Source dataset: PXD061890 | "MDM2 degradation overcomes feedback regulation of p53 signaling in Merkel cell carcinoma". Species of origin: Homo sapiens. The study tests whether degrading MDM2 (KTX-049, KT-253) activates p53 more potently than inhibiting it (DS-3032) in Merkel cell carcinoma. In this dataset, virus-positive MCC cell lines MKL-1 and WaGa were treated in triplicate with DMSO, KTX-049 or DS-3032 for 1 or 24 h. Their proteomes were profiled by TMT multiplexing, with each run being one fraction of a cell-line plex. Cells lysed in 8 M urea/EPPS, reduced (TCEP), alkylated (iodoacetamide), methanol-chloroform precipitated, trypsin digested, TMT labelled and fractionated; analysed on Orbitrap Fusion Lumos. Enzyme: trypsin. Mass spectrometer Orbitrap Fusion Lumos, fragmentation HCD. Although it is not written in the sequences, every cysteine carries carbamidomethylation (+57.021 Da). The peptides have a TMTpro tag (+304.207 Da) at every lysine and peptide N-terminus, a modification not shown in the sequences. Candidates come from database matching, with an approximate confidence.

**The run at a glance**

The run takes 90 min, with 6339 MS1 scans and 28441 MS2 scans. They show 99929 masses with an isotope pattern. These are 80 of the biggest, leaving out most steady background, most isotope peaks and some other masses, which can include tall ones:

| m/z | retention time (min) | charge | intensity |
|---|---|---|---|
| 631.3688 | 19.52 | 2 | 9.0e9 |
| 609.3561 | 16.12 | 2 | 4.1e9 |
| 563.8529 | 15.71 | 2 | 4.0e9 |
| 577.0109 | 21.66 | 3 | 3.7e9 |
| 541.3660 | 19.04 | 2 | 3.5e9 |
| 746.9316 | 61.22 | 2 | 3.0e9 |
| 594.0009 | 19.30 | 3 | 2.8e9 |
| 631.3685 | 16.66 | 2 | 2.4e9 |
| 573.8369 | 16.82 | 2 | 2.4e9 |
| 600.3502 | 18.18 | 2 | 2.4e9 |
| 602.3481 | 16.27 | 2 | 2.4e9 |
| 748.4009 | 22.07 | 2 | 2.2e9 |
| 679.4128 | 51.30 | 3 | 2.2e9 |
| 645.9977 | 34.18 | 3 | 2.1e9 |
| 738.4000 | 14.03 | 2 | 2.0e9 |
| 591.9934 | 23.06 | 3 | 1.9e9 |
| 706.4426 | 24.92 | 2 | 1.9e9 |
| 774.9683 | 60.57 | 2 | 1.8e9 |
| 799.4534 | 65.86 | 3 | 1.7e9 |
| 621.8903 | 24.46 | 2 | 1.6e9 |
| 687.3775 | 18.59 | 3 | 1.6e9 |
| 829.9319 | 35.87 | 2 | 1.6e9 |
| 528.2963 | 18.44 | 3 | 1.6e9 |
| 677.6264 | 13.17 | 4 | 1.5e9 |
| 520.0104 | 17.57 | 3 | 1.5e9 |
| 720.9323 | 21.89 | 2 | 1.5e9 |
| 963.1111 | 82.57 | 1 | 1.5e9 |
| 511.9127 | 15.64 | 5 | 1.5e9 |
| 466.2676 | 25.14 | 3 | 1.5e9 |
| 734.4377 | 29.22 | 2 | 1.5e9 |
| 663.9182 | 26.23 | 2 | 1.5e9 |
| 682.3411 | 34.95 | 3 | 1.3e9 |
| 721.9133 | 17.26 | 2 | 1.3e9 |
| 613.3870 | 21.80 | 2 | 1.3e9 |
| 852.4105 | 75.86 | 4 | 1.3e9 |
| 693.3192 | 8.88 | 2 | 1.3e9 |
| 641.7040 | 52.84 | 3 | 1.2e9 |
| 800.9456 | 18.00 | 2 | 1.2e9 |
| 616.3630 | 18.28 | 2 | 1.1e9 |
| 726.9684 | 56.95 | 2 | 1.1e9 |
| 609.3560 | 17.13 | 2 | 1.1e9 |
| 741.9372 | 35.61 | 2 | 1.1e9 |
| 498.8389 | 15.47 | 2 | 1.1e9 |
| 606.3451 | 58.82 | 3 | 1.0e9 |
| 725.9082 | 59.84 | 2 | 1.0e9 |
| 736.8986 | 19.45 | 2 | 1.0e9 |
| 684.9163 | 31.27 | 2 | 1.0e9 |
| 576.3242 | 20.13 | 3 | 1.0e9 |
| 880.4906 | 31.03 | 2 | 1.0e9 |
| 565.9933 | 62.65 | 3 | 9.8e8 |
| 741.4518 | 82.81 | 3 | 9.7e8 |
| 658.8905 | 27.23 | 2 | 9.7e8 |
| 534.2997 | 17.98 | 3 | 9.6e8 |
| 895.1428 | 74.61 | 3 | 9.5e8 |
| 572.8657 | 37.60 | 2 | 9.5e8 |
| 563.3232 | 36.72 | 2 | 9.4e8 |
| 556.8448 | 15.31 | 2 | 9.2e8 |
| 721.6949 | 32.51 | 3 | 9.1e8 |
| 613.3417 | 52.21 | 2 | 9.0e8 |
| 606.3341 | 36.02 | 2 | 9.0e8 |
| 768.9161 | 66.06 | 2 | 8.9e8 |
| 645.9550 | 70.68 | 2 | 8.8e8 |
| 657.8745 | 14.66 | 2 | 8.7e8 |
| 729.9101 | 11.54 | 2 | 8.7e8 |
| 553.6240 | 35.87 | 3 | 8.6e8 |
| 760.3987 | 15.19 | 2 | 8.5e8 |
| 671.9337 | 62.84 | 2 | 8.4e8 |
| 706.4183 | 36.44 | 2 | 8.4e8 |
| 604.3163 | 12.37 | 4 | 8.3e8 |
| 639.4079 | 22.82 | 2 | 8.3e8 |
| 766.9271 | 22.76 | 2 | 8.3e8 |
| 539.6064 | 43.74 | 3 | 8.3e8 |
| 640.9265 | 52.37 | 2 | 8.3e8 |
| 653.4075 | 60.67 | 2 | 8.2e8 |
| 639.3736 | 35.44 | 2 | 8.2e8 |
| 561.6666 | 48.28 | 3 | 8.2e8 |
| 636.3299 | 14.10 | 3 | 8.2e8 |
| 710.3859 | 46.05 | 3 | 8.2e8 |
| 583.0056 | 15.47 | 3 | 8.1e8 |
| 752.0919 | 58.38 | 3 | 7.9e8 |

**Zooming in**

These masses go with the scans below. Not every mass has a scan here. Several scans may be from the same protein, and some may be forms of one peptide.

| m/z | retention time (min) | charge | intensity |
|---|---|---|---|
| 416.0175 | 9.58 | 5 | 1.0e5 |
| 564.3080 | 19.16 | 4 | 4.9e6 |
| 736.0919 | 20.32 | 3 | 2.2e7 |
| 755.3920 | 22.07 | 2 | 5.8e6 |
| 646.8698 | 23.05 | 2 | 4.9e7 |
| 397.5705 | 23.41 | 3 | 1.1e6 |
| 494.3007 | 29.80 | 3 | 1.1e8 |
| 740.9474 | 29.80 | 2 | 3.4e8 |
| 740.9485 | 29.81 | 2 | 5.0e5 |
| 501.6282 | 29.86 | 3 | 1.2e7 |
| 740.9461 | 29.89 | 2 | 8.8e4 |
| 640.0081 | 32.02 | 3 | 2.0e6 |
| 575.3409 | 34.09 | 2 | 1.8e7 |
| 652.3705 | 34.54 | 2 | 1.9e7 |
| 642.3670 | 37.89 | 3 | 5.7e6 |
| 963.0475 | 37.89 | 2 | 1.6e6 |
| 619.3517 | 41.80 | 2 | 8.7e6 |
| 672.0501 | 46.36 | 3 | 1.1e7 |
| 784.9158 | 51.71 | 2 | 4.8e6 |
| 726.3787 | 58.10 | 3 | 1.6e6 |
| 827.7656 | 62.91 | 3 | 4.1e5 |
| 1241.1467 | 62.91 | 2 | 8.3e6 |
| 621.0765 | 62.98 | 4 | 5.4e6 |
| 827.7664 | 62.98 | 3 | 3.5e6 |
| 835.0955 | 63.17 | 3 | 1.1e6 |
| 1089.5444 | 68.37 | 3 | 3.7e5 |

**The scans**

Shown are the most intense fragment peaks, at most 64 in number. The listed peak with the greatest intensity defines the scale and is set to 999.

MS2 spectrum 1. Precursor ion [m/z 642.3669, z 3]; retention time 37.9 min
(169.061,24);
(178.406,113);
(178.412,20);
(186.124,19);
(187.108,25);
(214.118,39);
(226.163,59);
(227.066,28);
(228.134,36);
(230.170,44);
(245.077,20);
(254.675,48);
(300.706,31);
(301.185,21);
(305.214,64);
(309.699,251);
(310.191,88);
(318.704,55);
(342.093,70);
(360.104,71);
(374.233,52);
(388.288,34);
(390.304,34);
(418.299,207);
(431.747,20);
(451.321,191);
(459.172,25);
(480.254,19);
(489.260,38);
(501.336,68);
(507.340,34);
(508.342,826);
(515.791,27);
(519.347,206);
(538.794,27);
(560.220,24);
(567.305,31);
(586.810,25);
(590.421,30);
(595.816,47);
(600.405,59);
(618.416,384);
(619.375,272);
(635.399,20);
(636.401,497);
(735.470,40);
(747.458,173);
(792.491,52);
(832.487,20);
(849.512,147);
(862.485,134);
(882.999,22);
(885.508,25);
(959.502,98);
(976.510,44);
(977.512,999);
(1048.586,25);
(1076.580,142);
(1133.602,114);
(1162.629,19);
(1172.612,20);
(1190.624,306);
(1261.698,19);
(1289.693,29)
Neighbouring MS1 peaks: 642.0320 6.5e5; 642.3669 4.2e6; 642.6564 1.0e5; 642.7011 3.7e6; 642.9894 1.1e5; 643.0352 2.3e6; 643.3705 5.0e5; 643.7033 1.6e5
Best hit: ITVEDDVGGVQGK (prob. 0.99)
Labelled peaks:
- 451.321: y1
- 226.163: y1²⁺
- 508.342: y2
- 254.675: y2²⁺
- 636.401: y3
- 318.704: y3²⁺
- 735.470: y4
- 792.491: y5
- 849.512: y6
- 418.299: b1
- 519.347: b2
- 618.416: b3
- 747.458: b4
- 862.485: b5
- 977.512: b6
- 1076.580: b7
- 1133.602: b8
- 1190.624: b9
- 1289.693: b10
- 619.375: y3-NH3
- 310.191: y3-NH3²⁺
- 832.487: y6-NH3
- 501.336: b2-H2O
- 600.405: b3-H2O
- 959.502: b6-H2O
- 1172.612: b9-H2O
- 390.304: a1
- 590.421: a3
- 1048.586: a7
- 1162.629: a9
- 1261.698: a10
- 214.118: int(VGG)
- 227.066: int(ED-H2O)
- 228.134: int(VQ)
- 245.077: int(ED)
- 342.093: int(EDD-H2O)
- 360.104: int(EDD)
- 459.172: int(VEDD)
- 305.214: intact tag

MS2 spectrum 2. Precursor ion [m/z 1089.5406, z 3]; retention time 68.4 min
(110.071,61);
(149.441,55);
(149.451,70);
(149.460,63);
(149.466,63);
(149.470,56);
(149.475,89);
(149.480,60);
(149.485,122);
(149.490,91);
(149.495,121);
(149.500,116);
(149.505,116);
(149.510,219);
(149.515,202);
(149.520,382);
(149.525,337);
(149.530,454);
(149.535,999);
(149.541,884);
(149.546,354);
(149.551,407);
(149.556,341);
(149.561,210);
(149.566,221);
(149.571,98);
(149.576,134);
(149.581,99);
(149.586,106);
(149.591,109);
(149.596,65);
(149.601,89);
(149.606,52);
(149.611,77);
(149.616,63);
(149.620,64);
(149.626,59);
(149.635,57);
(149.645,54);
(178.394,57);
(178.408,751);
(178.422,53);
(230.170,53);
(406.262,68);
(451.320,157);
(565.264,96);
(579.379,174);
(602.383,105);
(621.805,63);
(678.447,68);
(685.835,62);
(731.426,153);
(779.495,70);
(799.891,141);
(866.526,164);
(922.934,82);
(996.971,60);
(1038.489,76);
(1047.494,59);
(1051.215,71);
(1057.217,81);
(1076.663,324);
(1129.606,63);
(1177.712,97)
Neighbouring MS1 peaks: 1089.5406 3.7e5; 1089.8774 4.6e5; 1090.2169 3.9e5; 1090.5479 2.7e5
Best hit: TLT(+79.97)EPSVDFNHSDDFTPISTVQK (prob. 0.75) or TLTEPS(+79.97)VDFNHSDDFTPISTVQK (prob. 0.20)
Labelled peaks, taking the likeliest candidate:
- 451.320: y1
- 579.379: y2
- 678.447: y3
- 779.495: y4
- 866.526: y5
- 1076.663: y7
- 1177.712: y8
- 406.262: b1
- 602.383: b3-H3PO4
- 731.426: b4-H3PO4
- 1129.606: b8-H3PO4
- 922.934: b14-H3PO4²⁺
- 110.071: imm. H

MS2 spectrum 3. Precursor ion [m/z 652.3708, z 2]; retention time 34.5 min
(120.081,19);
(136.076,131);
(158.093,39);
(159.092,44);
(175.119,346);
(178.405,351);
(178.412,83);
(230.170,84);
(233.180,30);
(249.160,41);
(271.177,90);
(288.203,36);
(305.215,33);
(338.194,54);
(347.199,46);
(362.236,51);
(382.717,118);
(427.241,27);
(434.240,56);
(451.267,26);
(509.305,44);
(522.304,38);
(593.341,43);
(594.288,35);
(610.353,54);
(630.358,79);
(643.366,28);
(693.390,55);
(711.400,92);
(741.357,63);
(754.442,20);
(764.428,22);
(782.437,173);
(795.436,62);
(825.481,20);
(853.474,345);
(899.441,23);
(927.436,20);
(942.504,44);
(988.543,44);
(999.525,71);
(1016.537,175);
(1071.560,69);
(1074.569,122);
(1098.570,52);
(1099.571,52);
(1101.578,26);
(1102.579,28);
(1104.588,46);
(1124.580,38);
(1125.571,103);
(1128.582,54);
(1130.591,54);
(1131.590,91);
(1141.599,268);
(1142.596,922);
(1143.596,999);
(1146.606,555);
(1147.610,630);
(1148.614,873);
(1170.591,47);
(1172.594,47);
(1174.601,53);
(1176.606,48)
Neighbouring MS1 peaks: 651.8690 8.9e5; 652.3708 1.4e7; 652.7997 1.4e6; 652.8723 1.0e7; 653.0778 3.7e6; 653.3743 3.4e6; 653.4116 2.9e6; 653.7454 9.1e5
Best hit: GFTTAAYLR (prob. 0.99)
Labelled peaks:
- 175.119: y1
- 288.203: y2
- 451.267: y3
- 522.304: y4
- 593.341: y5
- 795.436: y7
- 942.504: y8
- 362.236: b1
- 509.305: b2
- 610.353: b3
- 711.400: b4
- 782.437: b5
- 853.474: b6
- 1016.537: b7
- 158.093: y1-NH3
- 271.177: y2-NH3
- 434.240: y3-NH3
- 693.390: b4-H2O
- 764.428: b5-H2O
- 754.442: a5
- 825.481: a6
- 988.543: a7
- 643.366: p-H2O²⁺
- 120.081: imm. F
- 136.076: imm. Y
- 305.215: intact tag

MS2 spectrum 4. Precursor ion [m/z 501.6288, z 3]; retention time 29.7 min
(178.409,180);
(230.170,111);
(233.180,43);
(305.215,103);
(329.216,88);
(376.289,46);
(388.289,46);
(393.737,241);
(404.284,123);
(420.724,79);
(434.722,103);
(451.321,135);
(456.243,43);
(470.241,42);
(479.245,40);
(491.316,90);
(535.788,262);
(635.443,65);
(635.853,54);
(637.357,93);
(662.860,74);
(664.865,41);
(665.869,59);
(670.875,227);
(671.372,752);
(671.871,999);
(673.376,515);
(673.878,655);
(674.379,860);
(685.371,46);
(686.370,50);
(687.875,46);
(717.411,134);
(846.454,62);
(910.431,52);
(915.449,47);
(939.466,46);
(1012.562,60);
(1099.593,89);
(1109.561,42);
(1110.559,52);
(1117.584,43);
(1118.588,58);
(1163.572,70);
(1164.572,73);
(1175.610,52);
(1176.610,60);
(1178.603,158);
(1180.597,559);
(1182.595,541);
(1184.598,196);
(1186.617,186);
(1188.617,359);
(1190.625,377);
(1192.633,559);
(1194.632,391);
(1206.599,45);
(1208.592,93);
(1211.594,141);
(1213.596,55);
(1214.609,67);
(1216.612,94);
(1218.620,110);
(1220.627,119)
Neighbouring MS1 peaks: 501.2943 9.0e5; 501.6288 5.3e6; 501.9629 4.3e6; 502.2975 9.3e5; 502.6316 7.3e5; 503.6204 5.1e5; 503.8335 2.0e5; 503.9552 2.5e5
Best hit: VSPEEAIK with a sodium ion in place of a proton (+21.982 Da) (unlocalised) (prob. 0.40)
Labelled peaks:
- 451.321: y1
- 635.443: y3
- 393.737: y4²⁺
- 1012.562: y6
- 1099.593: y7
- 404.284: b1
- 491.316: b2
- 717.411: b4
- 939.466: b6
- 376.289: a1
- 305.215: intact tag

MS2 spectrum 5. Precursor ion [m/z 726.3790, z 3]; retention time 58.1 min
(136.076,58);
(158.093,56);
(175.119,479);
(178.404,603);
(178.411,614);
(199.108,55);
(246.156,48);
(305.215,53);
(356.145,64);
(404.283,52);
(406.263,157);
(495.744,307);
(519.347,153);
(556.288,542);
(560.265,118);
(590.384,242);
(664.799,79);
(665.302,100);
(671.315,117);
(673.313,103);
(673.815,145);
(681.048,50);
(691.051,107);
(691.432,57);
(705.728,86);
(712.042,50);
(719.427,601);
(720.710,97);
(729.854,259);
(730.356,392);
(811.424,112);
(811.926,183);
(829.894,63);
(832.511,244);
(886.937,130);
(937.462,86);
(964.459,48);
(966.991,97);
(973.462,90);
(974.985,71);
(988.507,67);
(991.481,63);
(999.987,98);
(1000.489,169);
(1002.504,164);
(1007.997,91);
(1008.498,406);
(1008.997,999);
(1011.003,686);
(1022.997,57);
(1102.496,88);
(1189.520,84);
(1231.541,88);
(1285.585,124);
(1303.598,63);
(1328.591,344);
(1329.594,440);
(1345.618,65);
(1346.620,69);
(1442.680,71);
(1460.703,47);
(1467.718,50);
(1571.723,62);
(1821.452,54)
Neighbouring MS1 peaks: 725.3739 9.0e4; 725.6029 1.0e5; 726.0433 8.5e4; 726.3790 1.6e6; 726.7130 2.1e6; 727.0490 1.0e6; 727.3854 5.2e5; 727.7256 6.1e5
Best hit: TLAELPEEYRDFYAR (prob. 0.99)
Labelled peaks:
- 175.119: y1
- 246.156: y2
- 556.288: y4
- 671.315: y5
- 495.744: y7²⁺
- 560.265: y8²⁺
- 1345.618: y10
- 673.313: y10²⁺
- 729.854: y11²⁺
- 829.894: y13²⁺
- 406.263: b1
- 519.347: b2
- 590.384: b3
- 719.427: b4
- 832.511: b5
- 811.424: b11²⁺
- 158.093: y1-NH3
- 973.462: y7-NH3
- 1102.496: y8-NH3
- 1231.541: y9-NH3
- 1328.591: y10-NH3
- 664.799: y10-NH3²⁺
- 691.432: a4
- 720.710: p-NH3³⁺
- 356.145: int(PEE)
- 136.076: imm. Y
- 305.215: intact tag
- 665.302: y10-NH3²⁺ M+1
- 673.815: y10²⁺ M+1
- 730.356: y11²⁺ M+1
- 811.926: b11²⁺ M+1
- 1329.594: y10-NH3 M+1
- 1346.620: y10 M+1

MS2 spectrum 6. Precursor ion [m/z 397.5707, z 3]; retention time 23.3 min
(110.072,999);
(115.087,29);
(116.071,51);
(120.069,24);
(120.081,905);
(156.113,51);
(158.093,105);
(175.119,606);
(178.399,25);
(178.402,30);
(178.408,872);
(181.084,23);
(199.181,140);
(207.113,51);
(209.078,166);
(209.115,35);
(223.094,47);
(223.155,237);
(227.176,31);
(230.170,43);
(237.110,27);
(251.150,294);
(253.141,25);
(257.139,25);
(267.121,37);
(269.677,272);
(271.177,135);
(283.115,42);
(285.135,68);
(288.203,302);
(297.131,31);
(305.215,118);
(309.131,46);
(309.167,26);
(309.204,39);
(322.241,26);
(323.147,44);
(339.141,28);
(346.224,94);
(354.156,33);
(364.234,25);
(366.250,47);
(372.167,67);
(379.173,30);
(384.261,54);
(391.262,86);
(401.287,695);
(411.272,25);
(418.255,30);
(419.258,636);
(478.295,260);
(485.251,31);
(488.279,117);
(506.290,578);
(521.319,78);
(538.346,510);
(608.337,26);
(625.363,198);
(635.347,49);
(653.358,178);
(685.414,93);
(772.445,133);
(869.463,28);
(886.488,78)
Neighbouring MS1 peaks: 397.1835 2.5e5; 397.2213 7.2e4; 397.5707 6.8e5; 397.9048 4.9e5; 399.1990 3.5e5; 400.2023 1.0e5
Best hit: NSFHLLR (prob. 0.99)
Labelled peaks:
- 175.119: y1
- 288.203: y2
- 401.287: y3
- 538.346: y4
- 269.677: y4²⁺
- 685.414: y5
- 772.445: y6
- 419.258: b1
- 506.290: b2
- 653.358: b3
- 158.093: y1-NH3
- 271.177: y2-NH3
- 384.261: y3-NH3
- 521.319: y4-NH3
- 488.279: b2-H2O
- 635.347: b3-H2O
- 391.262: a1
- 478.295: a2
- 625.363: a3
- 199.181: int(LL-CO)
- 223.155: int(HL-CO)
- 227.176: int(LL)
- 251.150: int(HL)
- 257.139: int(FH-CO)
- 285.135: int(FH)
- 354.156: int(SFH-H2O)
- 364.234: int(HLL)
- 372.167: int(SFH)
- 485.251: int(SFHL)
- 110.072: imm. H
- 120.081: imm. F
- 305.215: intact tag

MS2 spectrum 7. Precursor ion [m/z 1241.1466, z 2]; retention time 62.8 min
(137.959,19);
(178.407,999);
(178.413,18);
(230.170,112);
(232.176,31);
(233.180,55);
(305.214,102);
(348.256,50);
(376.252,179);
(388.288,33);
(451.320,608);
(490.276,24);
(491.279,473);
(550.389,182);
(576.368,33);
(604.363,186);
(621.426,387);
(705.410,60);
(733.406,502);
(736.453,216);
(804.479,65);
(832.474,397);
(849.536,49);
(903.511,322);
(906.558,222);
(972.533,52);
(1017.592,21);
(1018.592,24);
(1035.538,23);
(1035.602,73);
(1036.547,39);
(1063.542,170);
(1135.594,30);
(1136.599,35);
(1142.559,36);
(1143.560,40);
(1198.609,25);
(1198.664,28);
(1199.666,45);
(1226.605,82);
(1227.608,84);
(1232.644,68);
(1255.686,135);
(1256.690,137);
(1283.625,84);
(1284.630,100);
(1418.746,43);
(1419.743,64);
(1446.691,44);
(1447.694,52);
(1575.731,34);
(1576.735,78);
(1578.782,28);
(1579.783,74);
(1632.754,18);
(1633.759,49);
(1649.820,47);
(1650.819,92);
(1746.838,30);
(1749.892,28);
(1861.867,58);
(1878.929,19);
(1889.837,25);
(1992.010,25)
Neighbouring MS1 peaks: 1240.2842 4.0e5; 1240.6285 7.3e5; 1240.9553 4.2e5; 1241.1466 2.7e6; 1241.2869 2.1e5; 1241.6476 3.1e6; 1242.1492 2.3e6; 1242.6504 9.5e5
Best hit: ADIEVACYGYEGIDAVK (prob. 0.99)
Labelled peaks:
- 451.320: y1
- 550.389: y2
- 621.426: y3
- 736.453: y4
- 849.536: y5
- 906.558: y6
- 1035.602: y7
- 1198.664: y8
- 1255.686: y9
- 1418.746: y10
- 1578.782: y11
- 1649.820: y12
- 376.252: b1
- 491.279: b2
- 604.363: b3
- 733.406: b4
- 832.474: b5
- 903.511: b6
- 1063.542: b7
- 1226.605: b8
- 1283.625: b9
- 1446.691: b10
- 1575.731: b11
- 1632.754: b12
- 1017.592: y7-H2O
- 348.256: a1
- 576.368: a3
- 705.410: a4
- 804.479: a5
- 1198.609: a8
- 1232.644: p-NH3²⁺
- 305.214: intact tag
- 1018.592: y7-H2O M+1
- 1227.608: b8 M+1
- 1256.690: y9 M+1
- 1284.630: b9 M+1
- 1419.743: y10 M+1
- 1447.694: b10 M+1
- 1650.819: y12 M+1

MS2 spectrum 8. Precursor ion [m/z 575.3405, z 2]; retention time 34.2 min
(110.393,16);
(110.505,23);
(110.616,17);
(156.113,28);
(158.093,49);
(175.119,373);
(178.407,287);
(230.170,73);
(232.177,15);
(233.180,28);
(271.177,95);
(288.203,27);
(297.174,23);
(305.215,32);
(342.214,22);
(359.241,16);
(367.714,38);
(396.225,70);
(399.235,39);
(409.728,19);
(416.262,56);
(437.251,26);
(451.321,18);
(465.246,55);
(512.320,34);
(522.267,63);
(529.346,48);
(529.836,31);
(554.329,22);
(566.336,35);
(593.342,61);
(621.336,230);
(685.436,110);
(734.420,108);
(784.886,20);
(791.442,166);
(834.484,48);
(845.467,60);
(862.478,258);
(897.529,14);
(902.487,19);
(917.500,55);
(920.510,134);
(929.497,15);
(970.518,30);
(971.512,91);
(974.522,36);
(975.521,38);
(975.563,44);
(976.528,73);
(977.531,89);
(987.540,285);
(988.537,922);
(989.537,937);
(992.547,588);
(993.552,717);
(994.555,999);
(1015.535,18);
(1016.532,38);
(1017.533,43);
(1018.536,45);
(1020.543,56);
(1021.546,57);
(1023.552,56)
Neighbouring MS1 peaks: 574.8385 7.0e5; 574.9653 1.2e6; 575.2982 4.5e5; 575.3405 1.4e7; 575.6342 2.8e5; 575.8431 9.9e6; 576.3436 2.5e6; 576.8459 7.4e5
Best hit: CGVLGALR (prob. 0.99)
Labelled peaks:
- 175.119: y1
- 288.203: y2
- 359.241: y3
- 416.262: y4
- 529.346: y5
- 685.436: y7
- 465.246: b1
- 522.267: b2
- 621.336: b3
- 734.420: b4
- 791.442: b5
- 862.478: b6
- 975.563: b7
- 158.093: y1-NH3
- 271.177: y2-NH3
- 342.214: y3-NH3
- 399.235: y4-NH3
- 512.320: y5-NH3
- 437.251: a1
- 593.342: a3
- 834.484: a6
- 566.336: p-H2O²⁺
- 305.215: intact tag

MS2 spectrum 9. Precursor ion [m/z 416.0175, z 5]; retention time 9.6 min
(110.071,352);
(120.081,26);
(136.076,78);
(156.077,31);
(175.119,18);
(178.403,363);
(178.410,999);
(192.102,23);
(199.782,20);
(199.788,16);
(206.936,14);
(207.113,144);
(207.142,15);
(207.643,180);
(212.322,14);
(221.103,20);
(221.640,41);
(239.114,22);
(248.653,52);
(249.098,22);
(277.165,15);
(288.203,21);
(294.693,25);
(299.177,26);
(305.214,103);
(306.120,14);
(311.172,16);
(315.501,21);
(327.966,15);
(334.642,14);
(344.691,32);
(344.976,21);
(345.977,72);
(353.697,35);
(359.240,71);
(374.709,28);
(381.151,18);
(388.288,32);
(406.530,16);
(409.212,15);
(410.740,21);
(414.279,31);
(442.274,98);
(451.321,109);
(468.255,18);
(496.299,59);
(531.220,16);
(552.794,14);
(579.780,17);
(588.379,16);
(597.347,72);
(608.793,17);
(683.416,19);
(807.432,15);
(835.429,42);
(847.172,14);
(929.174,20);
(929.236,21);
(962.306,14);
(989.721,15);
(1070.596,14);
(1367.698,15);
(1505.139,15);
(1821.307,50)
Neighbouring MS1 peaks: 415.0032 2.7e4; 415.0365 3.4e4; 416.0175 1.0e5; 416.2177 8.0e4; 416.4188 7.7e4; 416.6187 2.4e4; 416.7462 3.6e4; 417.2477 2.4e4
Best hit: HYTEHADGLCHK (prob. 0.99)
Labelled peaks:
- 451.321: y1
- 588.379: y2
- 294.693: y2²⁺
- 374.709: y3²⁺
- 552.794: y7²⁺
- 442.274: b1
- 221.640: b1²⁺
- 353.697: b3²⁺
- 835.429: b4
- 579.780: b7²⁺
- 344.691: b3-H2O²⁺
- 409.212: b4-H2O²⁺
- 414.279: a1
- 807.432: a4
- 381.151: int(HADG)
- 531.220: int(YTEH)
- 110.071: imm. H
- 136.076: imm. Y
- 305.214: intact tag

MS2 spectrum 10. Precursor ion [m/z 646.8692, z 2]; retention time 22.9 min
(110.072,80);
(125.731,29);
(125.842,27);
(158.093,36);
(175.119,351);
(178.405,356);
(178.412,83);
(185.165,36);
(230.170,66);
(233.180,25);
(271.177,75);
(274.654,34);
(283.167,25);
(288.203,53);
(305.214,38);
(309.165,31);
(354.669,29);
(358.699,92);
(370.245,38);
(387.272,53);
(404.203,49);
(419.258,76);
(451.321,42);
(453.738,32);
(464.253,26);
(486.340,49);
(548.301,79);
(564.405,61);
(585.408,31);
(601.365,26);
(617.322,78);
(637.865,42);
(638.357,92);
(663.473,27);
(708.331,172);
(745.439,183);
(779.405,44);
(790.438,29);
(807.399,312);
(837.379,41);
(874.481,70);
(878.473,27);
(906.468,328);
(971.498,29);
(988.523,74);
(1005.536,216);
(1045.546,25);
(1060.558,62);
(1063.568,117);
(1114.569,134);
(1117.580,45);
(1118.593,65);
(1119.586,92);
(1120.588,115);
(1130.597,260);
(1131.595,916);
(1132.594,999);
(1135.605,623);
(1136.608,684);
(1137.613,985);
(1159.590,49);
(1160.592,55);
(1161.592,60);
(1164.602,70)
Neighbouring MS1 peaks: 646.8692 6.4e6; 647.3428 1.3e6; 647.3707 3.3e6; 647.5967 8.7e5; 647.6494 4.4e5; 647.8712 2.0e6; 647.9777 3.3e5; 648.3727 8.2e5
Best hit: NECVVVIR (prob. 0.99)
Labelled peaks:
- 175.119: y1
- 288.203: y2
- 387.272: y3
- 486.340: y4
- 585.408: y5
- 745.439: y6
- 874.481: y7
- 419.258: b1
- 548.301: b2
- 708.331: b3
- 807.399: b4
- 906.468: b5
- 1005.536: b6
- 158.093: y1-NH3
- 271.177: y2-NH3
- 370.245: y3-NH3
- 779.405: a4
- 878.473: a5
- 637.865: p-H2O²⁺
- 638.357: p-NH3²⁺
- 305.214: intact tag

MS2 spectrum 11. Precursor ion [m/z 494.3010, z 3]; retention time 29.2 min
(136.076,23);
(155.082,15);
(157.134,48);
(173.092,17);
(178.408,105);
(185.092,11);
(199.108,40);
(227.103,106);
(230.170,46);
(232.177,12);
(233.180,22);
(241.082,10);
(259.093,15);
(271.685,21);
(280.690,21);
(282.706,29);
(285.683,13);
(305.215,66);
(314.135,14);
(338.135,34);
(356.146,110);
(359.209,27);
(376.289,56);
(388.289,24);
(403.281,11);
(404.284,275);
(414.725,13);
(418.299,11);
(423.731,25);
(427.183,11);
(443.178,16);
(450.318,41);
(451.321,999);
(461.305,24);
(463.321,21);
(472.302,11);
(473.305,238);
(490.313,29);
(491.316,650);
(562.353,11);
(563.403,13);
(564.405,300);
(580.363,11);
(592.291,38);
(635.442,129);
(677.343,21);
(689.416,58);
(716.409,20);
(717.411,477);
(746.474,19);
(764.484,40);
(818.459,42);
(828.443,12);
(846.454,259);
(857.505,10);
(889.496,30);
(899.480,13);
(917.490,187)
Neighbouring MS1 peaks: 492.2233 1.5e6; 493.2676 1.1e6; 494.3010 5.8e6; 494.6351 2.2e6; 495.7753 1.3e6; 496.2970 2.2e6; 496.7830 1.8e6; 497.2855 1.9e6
Best hit: VSPEEAIK (prob. 0.99)
Labelled peaks:
- 451.321: y1
- 564.405: y2
- 282.706: y2²⁺
- 635.442: y3
- 764.484: y4
- 404.284: b1
- 491.316: b2
- 717.411: b4
- 846.454: b5
- 917.490: b6
- 746.474: y4-H2O
- 473.305: b2-H2O
- 828.443: b5-H2O
- 899.480: b6-H2O
- 376.289: a1
- 463.321: a2
- 689.416: a4
- 818.459: a5
- 889.496: a6
- 185.092: int(SP)
- 199.108: int(PE-CO)
- 227.103: int(PE)
- 241.082: int(EE-H2O)
- 259.093: int(EE)
- 314.135: int(SPE)
- 338.135: int(PEE-H2O)
- 356.146: int(PEE)
- 427.183: int(PEEA)
- 443.178: int(SPEE)
- 305.215: intact tag

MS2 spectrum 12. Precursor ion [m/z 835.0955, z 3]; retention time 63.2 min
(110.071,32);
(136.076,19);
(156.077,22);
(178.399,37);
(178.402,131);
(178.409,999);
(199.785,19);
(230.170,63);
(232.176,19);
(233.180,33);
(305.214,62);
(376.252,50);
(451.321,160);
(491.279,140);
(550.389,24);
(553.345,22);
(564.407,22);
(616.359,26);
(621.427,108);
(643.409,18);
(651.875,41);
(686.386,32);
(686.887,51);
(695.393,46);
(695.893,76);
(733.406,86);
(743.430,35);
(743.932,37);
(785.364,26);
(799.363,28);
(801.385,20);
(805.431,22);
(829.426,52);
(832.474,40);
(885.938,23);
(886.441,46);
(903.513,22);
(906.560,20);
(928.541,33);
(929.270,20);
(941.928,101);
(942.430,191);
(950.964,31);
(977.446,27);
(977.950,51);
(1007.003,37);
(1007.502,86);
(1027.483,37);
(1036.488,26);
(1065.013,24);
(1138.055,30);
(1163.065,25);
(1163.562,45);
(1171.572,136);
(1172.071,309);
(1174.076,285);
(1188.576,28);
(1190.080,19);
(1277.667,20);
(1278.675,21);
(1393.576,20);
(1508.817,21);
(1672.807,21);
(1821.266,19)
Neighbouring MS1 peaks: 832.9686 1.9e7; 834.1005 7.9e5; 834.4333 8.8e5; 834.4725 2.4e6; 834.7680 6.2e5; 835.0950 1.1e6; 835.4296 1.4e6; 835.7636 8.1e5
Relative to scan 7, this peptide measures about 21.99 Da heavier. The peaks in common include that scan's b2, b4, b5, b6, y1, y2, y3 and y6. Moved by the same mass: scan 7's y9 to 1277.667.
Best hit: ADIEVACYGYEGIDAVK with a sodium ion in place of a proton (+21.982 Da); the site is not settled (prob. 0.90)
Labelled peaks:
- 451.321: y1
- 550.389: y2
- 621.427: y3
- 906.560: y6
- 1277.667: y9
- 885.938: y13²⁺
- 1007.003: y15²⁺
- 376.252: b1
- 491.279: b2
- 733.406: b4
- 832.474: b5
- 903.513: b6
- 829.426: p-NH3³⁺
- 136.076: imm. Y
- 305.214: intact tag
- 886.441: y13²⁺ M+1
- 1007.502: y15²⁺ M+1
- 1278.675: y9 M+1

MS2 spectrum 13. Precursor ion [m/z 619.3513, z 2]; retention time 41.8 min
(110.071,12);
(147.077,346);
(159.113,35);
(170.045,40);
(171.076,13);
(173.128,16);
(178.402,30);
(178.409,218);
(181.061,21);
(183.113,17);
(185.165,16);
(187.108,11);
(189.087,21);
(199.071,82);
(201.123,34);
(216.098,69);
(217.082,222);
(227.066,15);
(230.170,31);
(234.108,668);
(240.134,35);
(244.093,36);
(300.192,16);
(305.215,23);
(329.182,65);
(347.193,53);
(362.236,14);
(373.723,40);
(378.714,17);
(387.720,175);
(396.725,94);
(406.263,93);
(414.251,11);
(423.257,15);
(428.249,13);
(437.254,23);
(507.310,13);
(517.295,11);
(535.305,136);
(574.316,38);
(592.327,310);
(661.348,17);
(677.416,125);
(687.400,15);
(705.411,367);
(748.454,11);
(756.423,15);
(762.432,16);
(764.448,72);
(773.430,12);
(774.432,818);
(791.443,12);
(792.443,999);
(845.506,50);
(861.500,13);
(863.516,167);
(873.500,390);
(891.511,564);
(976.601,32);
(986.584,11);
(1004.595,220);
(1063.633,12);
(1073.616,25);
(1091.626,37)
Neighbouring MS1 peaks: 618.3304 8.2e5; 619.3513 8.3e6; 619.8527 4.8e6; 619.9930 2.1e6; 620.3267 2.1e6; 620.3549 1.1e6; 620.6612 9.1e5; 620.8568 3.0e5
Best hit: TEGLSVLSQ (prob. 0.99)
Labelled peaks:
- 147.077: y1
- 234.108: y2
- 347.193: y3
- 406.263: b1
- 535.305: b2
- 592.327: b3
- 705.411: b4
- 792.443: b5
- 891.511: b6
- 1004.595: b7
- 1091.626: b8
- 216.098: y2-H2O
- 217.082: y2-NH3
- 329.182: y3-H2O
- 428.249: y4-H2O
- 517.295: b2-H2O
- 574.316: b3-H2O
- 687.400: b4-H2O
- 774.432: b5-H2O
- 873.500: b6-H2O
- 986.584: b7-H2O
- 1073.616: b8-H2O
- 507.310: a2
- 677.416: a4
- 764.448: a5
- 863.516: a6
- 976.601: a7
- 1063.633: a8
- 159.113: int(SV-CO)
- 173.128: int(LS-CO)
- 183.113: int(LS-H2O)
- 187.108: int(SV)
- 201.123: int(LS)
- 300.192: int(LSV)
- 305.215: intact tag

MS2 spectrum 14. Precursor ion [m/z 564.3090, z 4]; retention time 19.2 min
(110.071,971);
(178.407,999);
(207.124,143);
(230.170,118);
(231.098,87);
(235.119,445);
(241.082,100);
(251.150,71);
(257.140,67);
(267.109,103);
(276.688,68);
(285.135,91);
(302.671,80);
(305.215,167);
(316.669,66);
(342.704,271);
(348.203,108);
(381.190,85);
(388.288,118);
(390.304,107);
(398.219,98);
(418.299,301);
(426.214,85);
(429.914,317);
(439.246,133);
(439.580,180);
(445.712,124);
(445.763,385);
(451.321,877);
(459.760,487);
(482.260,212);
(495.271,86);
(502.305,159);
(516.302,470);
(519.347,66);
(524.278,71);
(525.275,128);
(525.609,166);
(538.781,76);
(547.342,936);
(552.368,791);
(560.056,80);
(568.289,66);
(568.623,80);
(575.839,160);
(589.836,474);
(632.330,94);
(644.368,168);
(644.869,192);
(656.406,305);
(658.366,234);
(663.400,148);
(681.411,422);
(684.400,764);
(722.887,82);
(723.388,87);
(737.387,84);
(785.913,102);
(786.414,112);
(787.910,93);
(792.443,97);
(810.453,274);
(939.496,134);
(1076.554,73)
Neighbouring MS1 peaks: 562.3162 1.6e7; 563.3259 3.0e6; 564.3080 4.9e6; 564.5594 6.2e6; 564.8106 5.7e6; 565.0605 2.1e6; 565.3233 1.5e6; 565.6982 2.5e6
Best hit: IEHPHLFHEEETK (prob. 0.99)
Labelled peaks:
- 451.321: y1
- 552.368: y2
- 276.688: y2²⁺
- 681.411: y3
- 810.453: y4
- 939.496: y5
- 1076.554: y6
- 538.781: y6²⁺
- 737.387: y9²⁺
- 785.913: y10²⁺
- 524.278: y10³⁺
- 418.299: b1
- 547.342: b2
- 684.400: b3
- 342.704: b3²⁺
- 459.760: b5²⁺
- 516.302: b6²⁺
- 589.836: b7²⁺
- 658.366: b8²⁺
- 439.246: b8³⁺
- 722.887: b9²⁺
- 482.260: b9³⁺
- 525.275: b10³⁺
- 568.289: b11³⁺
- 663.400: y3-H2O
- 792.443: y4-H2O
- 390.304: a1
- 519.347: a2
- 656.406: a3
- 560.056: p-NH3⁴⁺
- 207.124: int(HP-CO)
- 231.098: int(ET)
- 235.119: int(HP)
- 251.150: int(HL)
- 257.140: int(FH-CO)
- 267.109: int(EH)
- 285.135: int(FH)
- 348.203: int(PHL)
- 398.219: int(HLF)
- 495.271: int(PHLF)
- 632.330: int(PHLFH)
- 110.071: imm. H
- 305.215: intact tag
- 439.580: b8³⁺ M+1
- 525.609: b10³⁺ M+1
- 568.623: b11³⁺ M+1
- 723.388: b9²⁺ M+1
- 786.414: y10²⁺ M+1

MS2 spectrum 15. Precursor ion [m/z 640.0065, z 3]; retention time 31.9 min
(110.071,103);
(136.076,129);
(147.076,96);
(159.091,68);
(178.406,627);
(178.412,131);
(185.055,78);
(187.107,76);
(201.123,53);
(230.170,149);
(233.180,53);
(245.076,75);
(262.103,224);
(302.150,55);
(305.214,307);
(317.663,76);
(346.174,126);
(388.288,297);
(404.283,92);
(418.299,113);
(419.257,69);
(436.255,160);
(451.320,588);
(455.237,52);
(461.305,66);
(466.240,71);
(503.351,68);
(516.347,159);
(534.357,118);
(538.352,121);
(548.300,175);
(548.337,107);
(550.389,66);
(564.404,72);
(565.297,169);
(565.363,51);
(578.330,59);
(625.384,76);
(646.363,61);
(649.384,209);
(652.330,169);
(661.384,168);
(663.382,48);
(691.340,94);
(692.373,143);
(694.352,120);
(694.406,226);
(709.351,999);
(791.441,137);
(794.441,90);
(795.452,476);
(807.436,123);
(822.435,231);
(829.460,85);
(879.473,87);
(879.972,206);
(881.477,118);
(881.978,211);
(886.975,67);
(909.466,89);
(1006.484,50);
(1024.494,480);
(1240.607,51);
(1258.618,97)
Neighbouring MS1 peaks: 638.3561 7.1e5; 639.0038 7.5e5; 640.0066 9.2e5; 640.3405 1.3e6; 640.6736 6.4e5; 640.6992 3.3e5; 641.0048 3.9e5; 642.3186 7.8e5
Best hit: MESGLSDVTKDQ (prob. 0.99)
Labelled peaks:
- 147.076: y1
- 262.103: y2
- 694.406: y3
- 795.452: y4
- 436.255: b1
- 565.297: b2
- 652.330: b3
- 709.351: b4
- 822.435: b5
- 909.466: b6
- 1024.494: b7
- 245.076: y2-NH3
- 691.340: b4-H2O
- 1006.484: b7-H2O
- 794.441: a5
- 881.477: a6
- 649.384: int(TKD)
- 305.214: intact tag

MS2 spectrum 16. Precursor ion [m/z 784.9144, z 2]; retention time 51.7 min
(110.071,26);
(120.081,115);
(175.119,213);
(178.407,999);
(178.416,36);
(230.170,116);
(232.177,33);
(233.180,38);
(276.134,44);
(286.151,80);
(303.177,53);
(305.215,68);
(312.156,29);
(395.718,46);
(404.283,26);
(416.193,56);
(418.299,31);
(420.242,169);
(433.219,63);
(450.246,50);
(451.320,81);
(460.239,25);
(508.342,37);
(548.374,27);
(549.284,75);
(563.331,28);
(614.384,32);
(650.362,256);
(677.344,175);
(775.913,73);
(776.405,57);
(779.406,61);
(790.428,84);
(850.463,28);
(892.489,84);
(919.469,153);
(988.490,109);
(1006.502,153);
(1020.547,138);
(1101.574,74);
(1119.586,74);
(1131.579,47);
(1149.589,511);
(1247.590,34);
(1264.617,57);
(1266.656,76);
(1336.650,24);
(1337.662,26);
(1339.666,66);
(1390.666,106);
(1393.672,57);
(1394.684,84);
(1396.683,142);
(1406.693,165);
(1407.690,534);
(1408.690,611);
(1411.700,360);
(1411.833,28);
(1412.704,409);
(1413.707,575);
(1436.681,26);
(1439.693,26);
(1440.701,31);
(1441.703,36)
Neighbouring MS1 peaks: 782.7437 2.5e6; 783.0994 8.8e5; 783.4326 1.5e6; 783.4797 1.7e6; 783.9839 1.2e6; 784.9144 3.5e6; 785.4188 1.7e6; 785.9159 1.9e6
Best hit: DEQLESLFQR (prob. 0.99)
Labelled peaks:
- 175.119: y1
- 303.177: y2
- 450.246: y3
- 563.331: y4
- 650.362: y5
- 779.406: y6
- 892.489: y7
- 1020.547: y8
- 1149.589: y9
- 420.242: b1
- 549.284: b2
- 677.344: b3
- 790.428: b4
- 919.469: b5
- 1006.502: b6
- 1119.586: b7
- 1266.656: b8
- 286.151: y2-NH3
- 433.219: y3-NH3
- 1131.579: y9-H2O
- 988.490: b6-H2O
- 1101.574: b7-H2O
- 775.913: p-H2O²⁺
- 776.405: p-NH3²⁺
- 120.081: imm. F
- 305.215: intact tag

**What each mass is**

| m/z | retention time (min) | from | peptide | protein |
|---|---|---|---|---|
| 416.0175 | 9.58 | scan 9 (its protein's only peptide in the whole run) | HYTEHADGLCHK | YES1 (rests on one peptide) |
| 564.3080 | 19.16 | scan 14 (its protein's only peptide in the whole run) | IEHPHLFHEEETK | PUS3 (rests on one peptide) |
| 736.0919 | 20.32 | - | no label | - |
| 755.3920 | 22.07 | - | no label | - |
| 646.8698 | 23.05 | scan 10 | NECVVVIR | EIF2S1 |
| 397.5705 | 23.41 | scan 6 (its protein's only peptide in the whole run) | NSFHLLR | RICTOR (rests on one peptide) |
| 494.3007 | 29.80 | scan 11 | VSPEEAIK | EIF2S1 |
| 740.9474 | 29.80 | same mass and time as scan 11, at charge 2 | VSPEEAIK | EIF2S1 |
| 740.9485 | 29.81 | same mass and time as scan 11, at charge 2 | VSPEEAIK | EIF2S1 |
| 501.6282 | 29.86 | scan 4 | VSPEEAIK plus a sodium ion in place of a proton (+21.982 Da), site not determined (only a guess) | EIF2S1, if the peptide is right |
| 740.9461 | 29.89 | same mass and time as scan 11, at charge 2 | VSPEEAIK | EIF2S1 |
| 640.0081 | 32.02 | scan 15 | MESGLSDVTKDQ | THEM6 |
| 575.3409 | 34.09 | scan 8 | CGVLGALR | THEM6 |
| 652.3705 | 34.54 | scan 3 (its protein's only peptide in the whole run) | GFTTAAYLR | MAZ (rests on one peptide) |
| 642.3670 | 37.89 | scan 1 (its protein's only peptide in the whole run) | ITVEDDVGGVQGK | RAD51AP1 (rests on one peptide) |
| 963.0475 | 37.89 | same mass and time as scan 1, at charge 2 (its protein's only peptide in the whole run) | ITVEDDVGGVQGK | RAD51AP1 (rests on one peptide) |
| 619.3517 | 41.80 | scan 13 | TEGLSVLSQ | EIF2S1 |
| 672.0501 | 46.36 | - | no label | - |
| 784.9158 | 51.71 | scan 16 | DEQLESLFQR | EIF2S1 |
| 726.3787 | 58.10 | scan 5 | TLAELPEEYRDFYAR | TYW5 |
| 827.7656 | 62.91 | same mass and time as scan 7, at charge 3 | ADIEVACYGYEGIDAVK | EIF2S1 |
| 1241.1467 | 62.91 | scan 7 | ADIEVACYGYEGIDAVK | EIF2S1 |
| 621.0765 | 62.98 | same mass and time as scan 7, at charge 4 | ADIEVACYGYEGIDAVK | EIF2S1 |
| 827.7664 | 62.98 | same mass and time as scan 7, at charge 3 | ADIEVACYGYEGIDAVK | EIF2S1 |
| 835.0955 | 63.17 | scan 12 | ADIEVACYGYEGIDAVK + a sodium ion in place of a proton (+21.982 Da) (site open) | EIF2S1 |
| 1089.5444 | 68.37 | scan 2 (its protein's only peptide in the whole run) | TLT(+79.97)EPSVDFNHSDDFTPISTVQK (site uncertain) | RICTOR (rests on one peptide) |

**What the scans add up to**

- Scans 2 and 6: 2 peptides of Rapamycin-insensitive companion of mTOR (RICTOR, Q6R327). These scans cover residues 1133-1155 and 1478-1484 of its 1708 residues.
- Scans 7, 10, 11, 12, 13 and 16: 5 peptides of Eukaryotic translation initiation factor 2 subunit 1 (EIF2S1, P05198). These scans cover residues 68-75, 90-97, 124-133, 193-209 and 245-253 of its 315 residues. Scan 4 may belong here too.
- Scans 8 and 15: 2 peptides of Protein THEM6 (THEM6, Q8WUY1). These scans cover residues 85-92 and 197-208 of its 208 residues.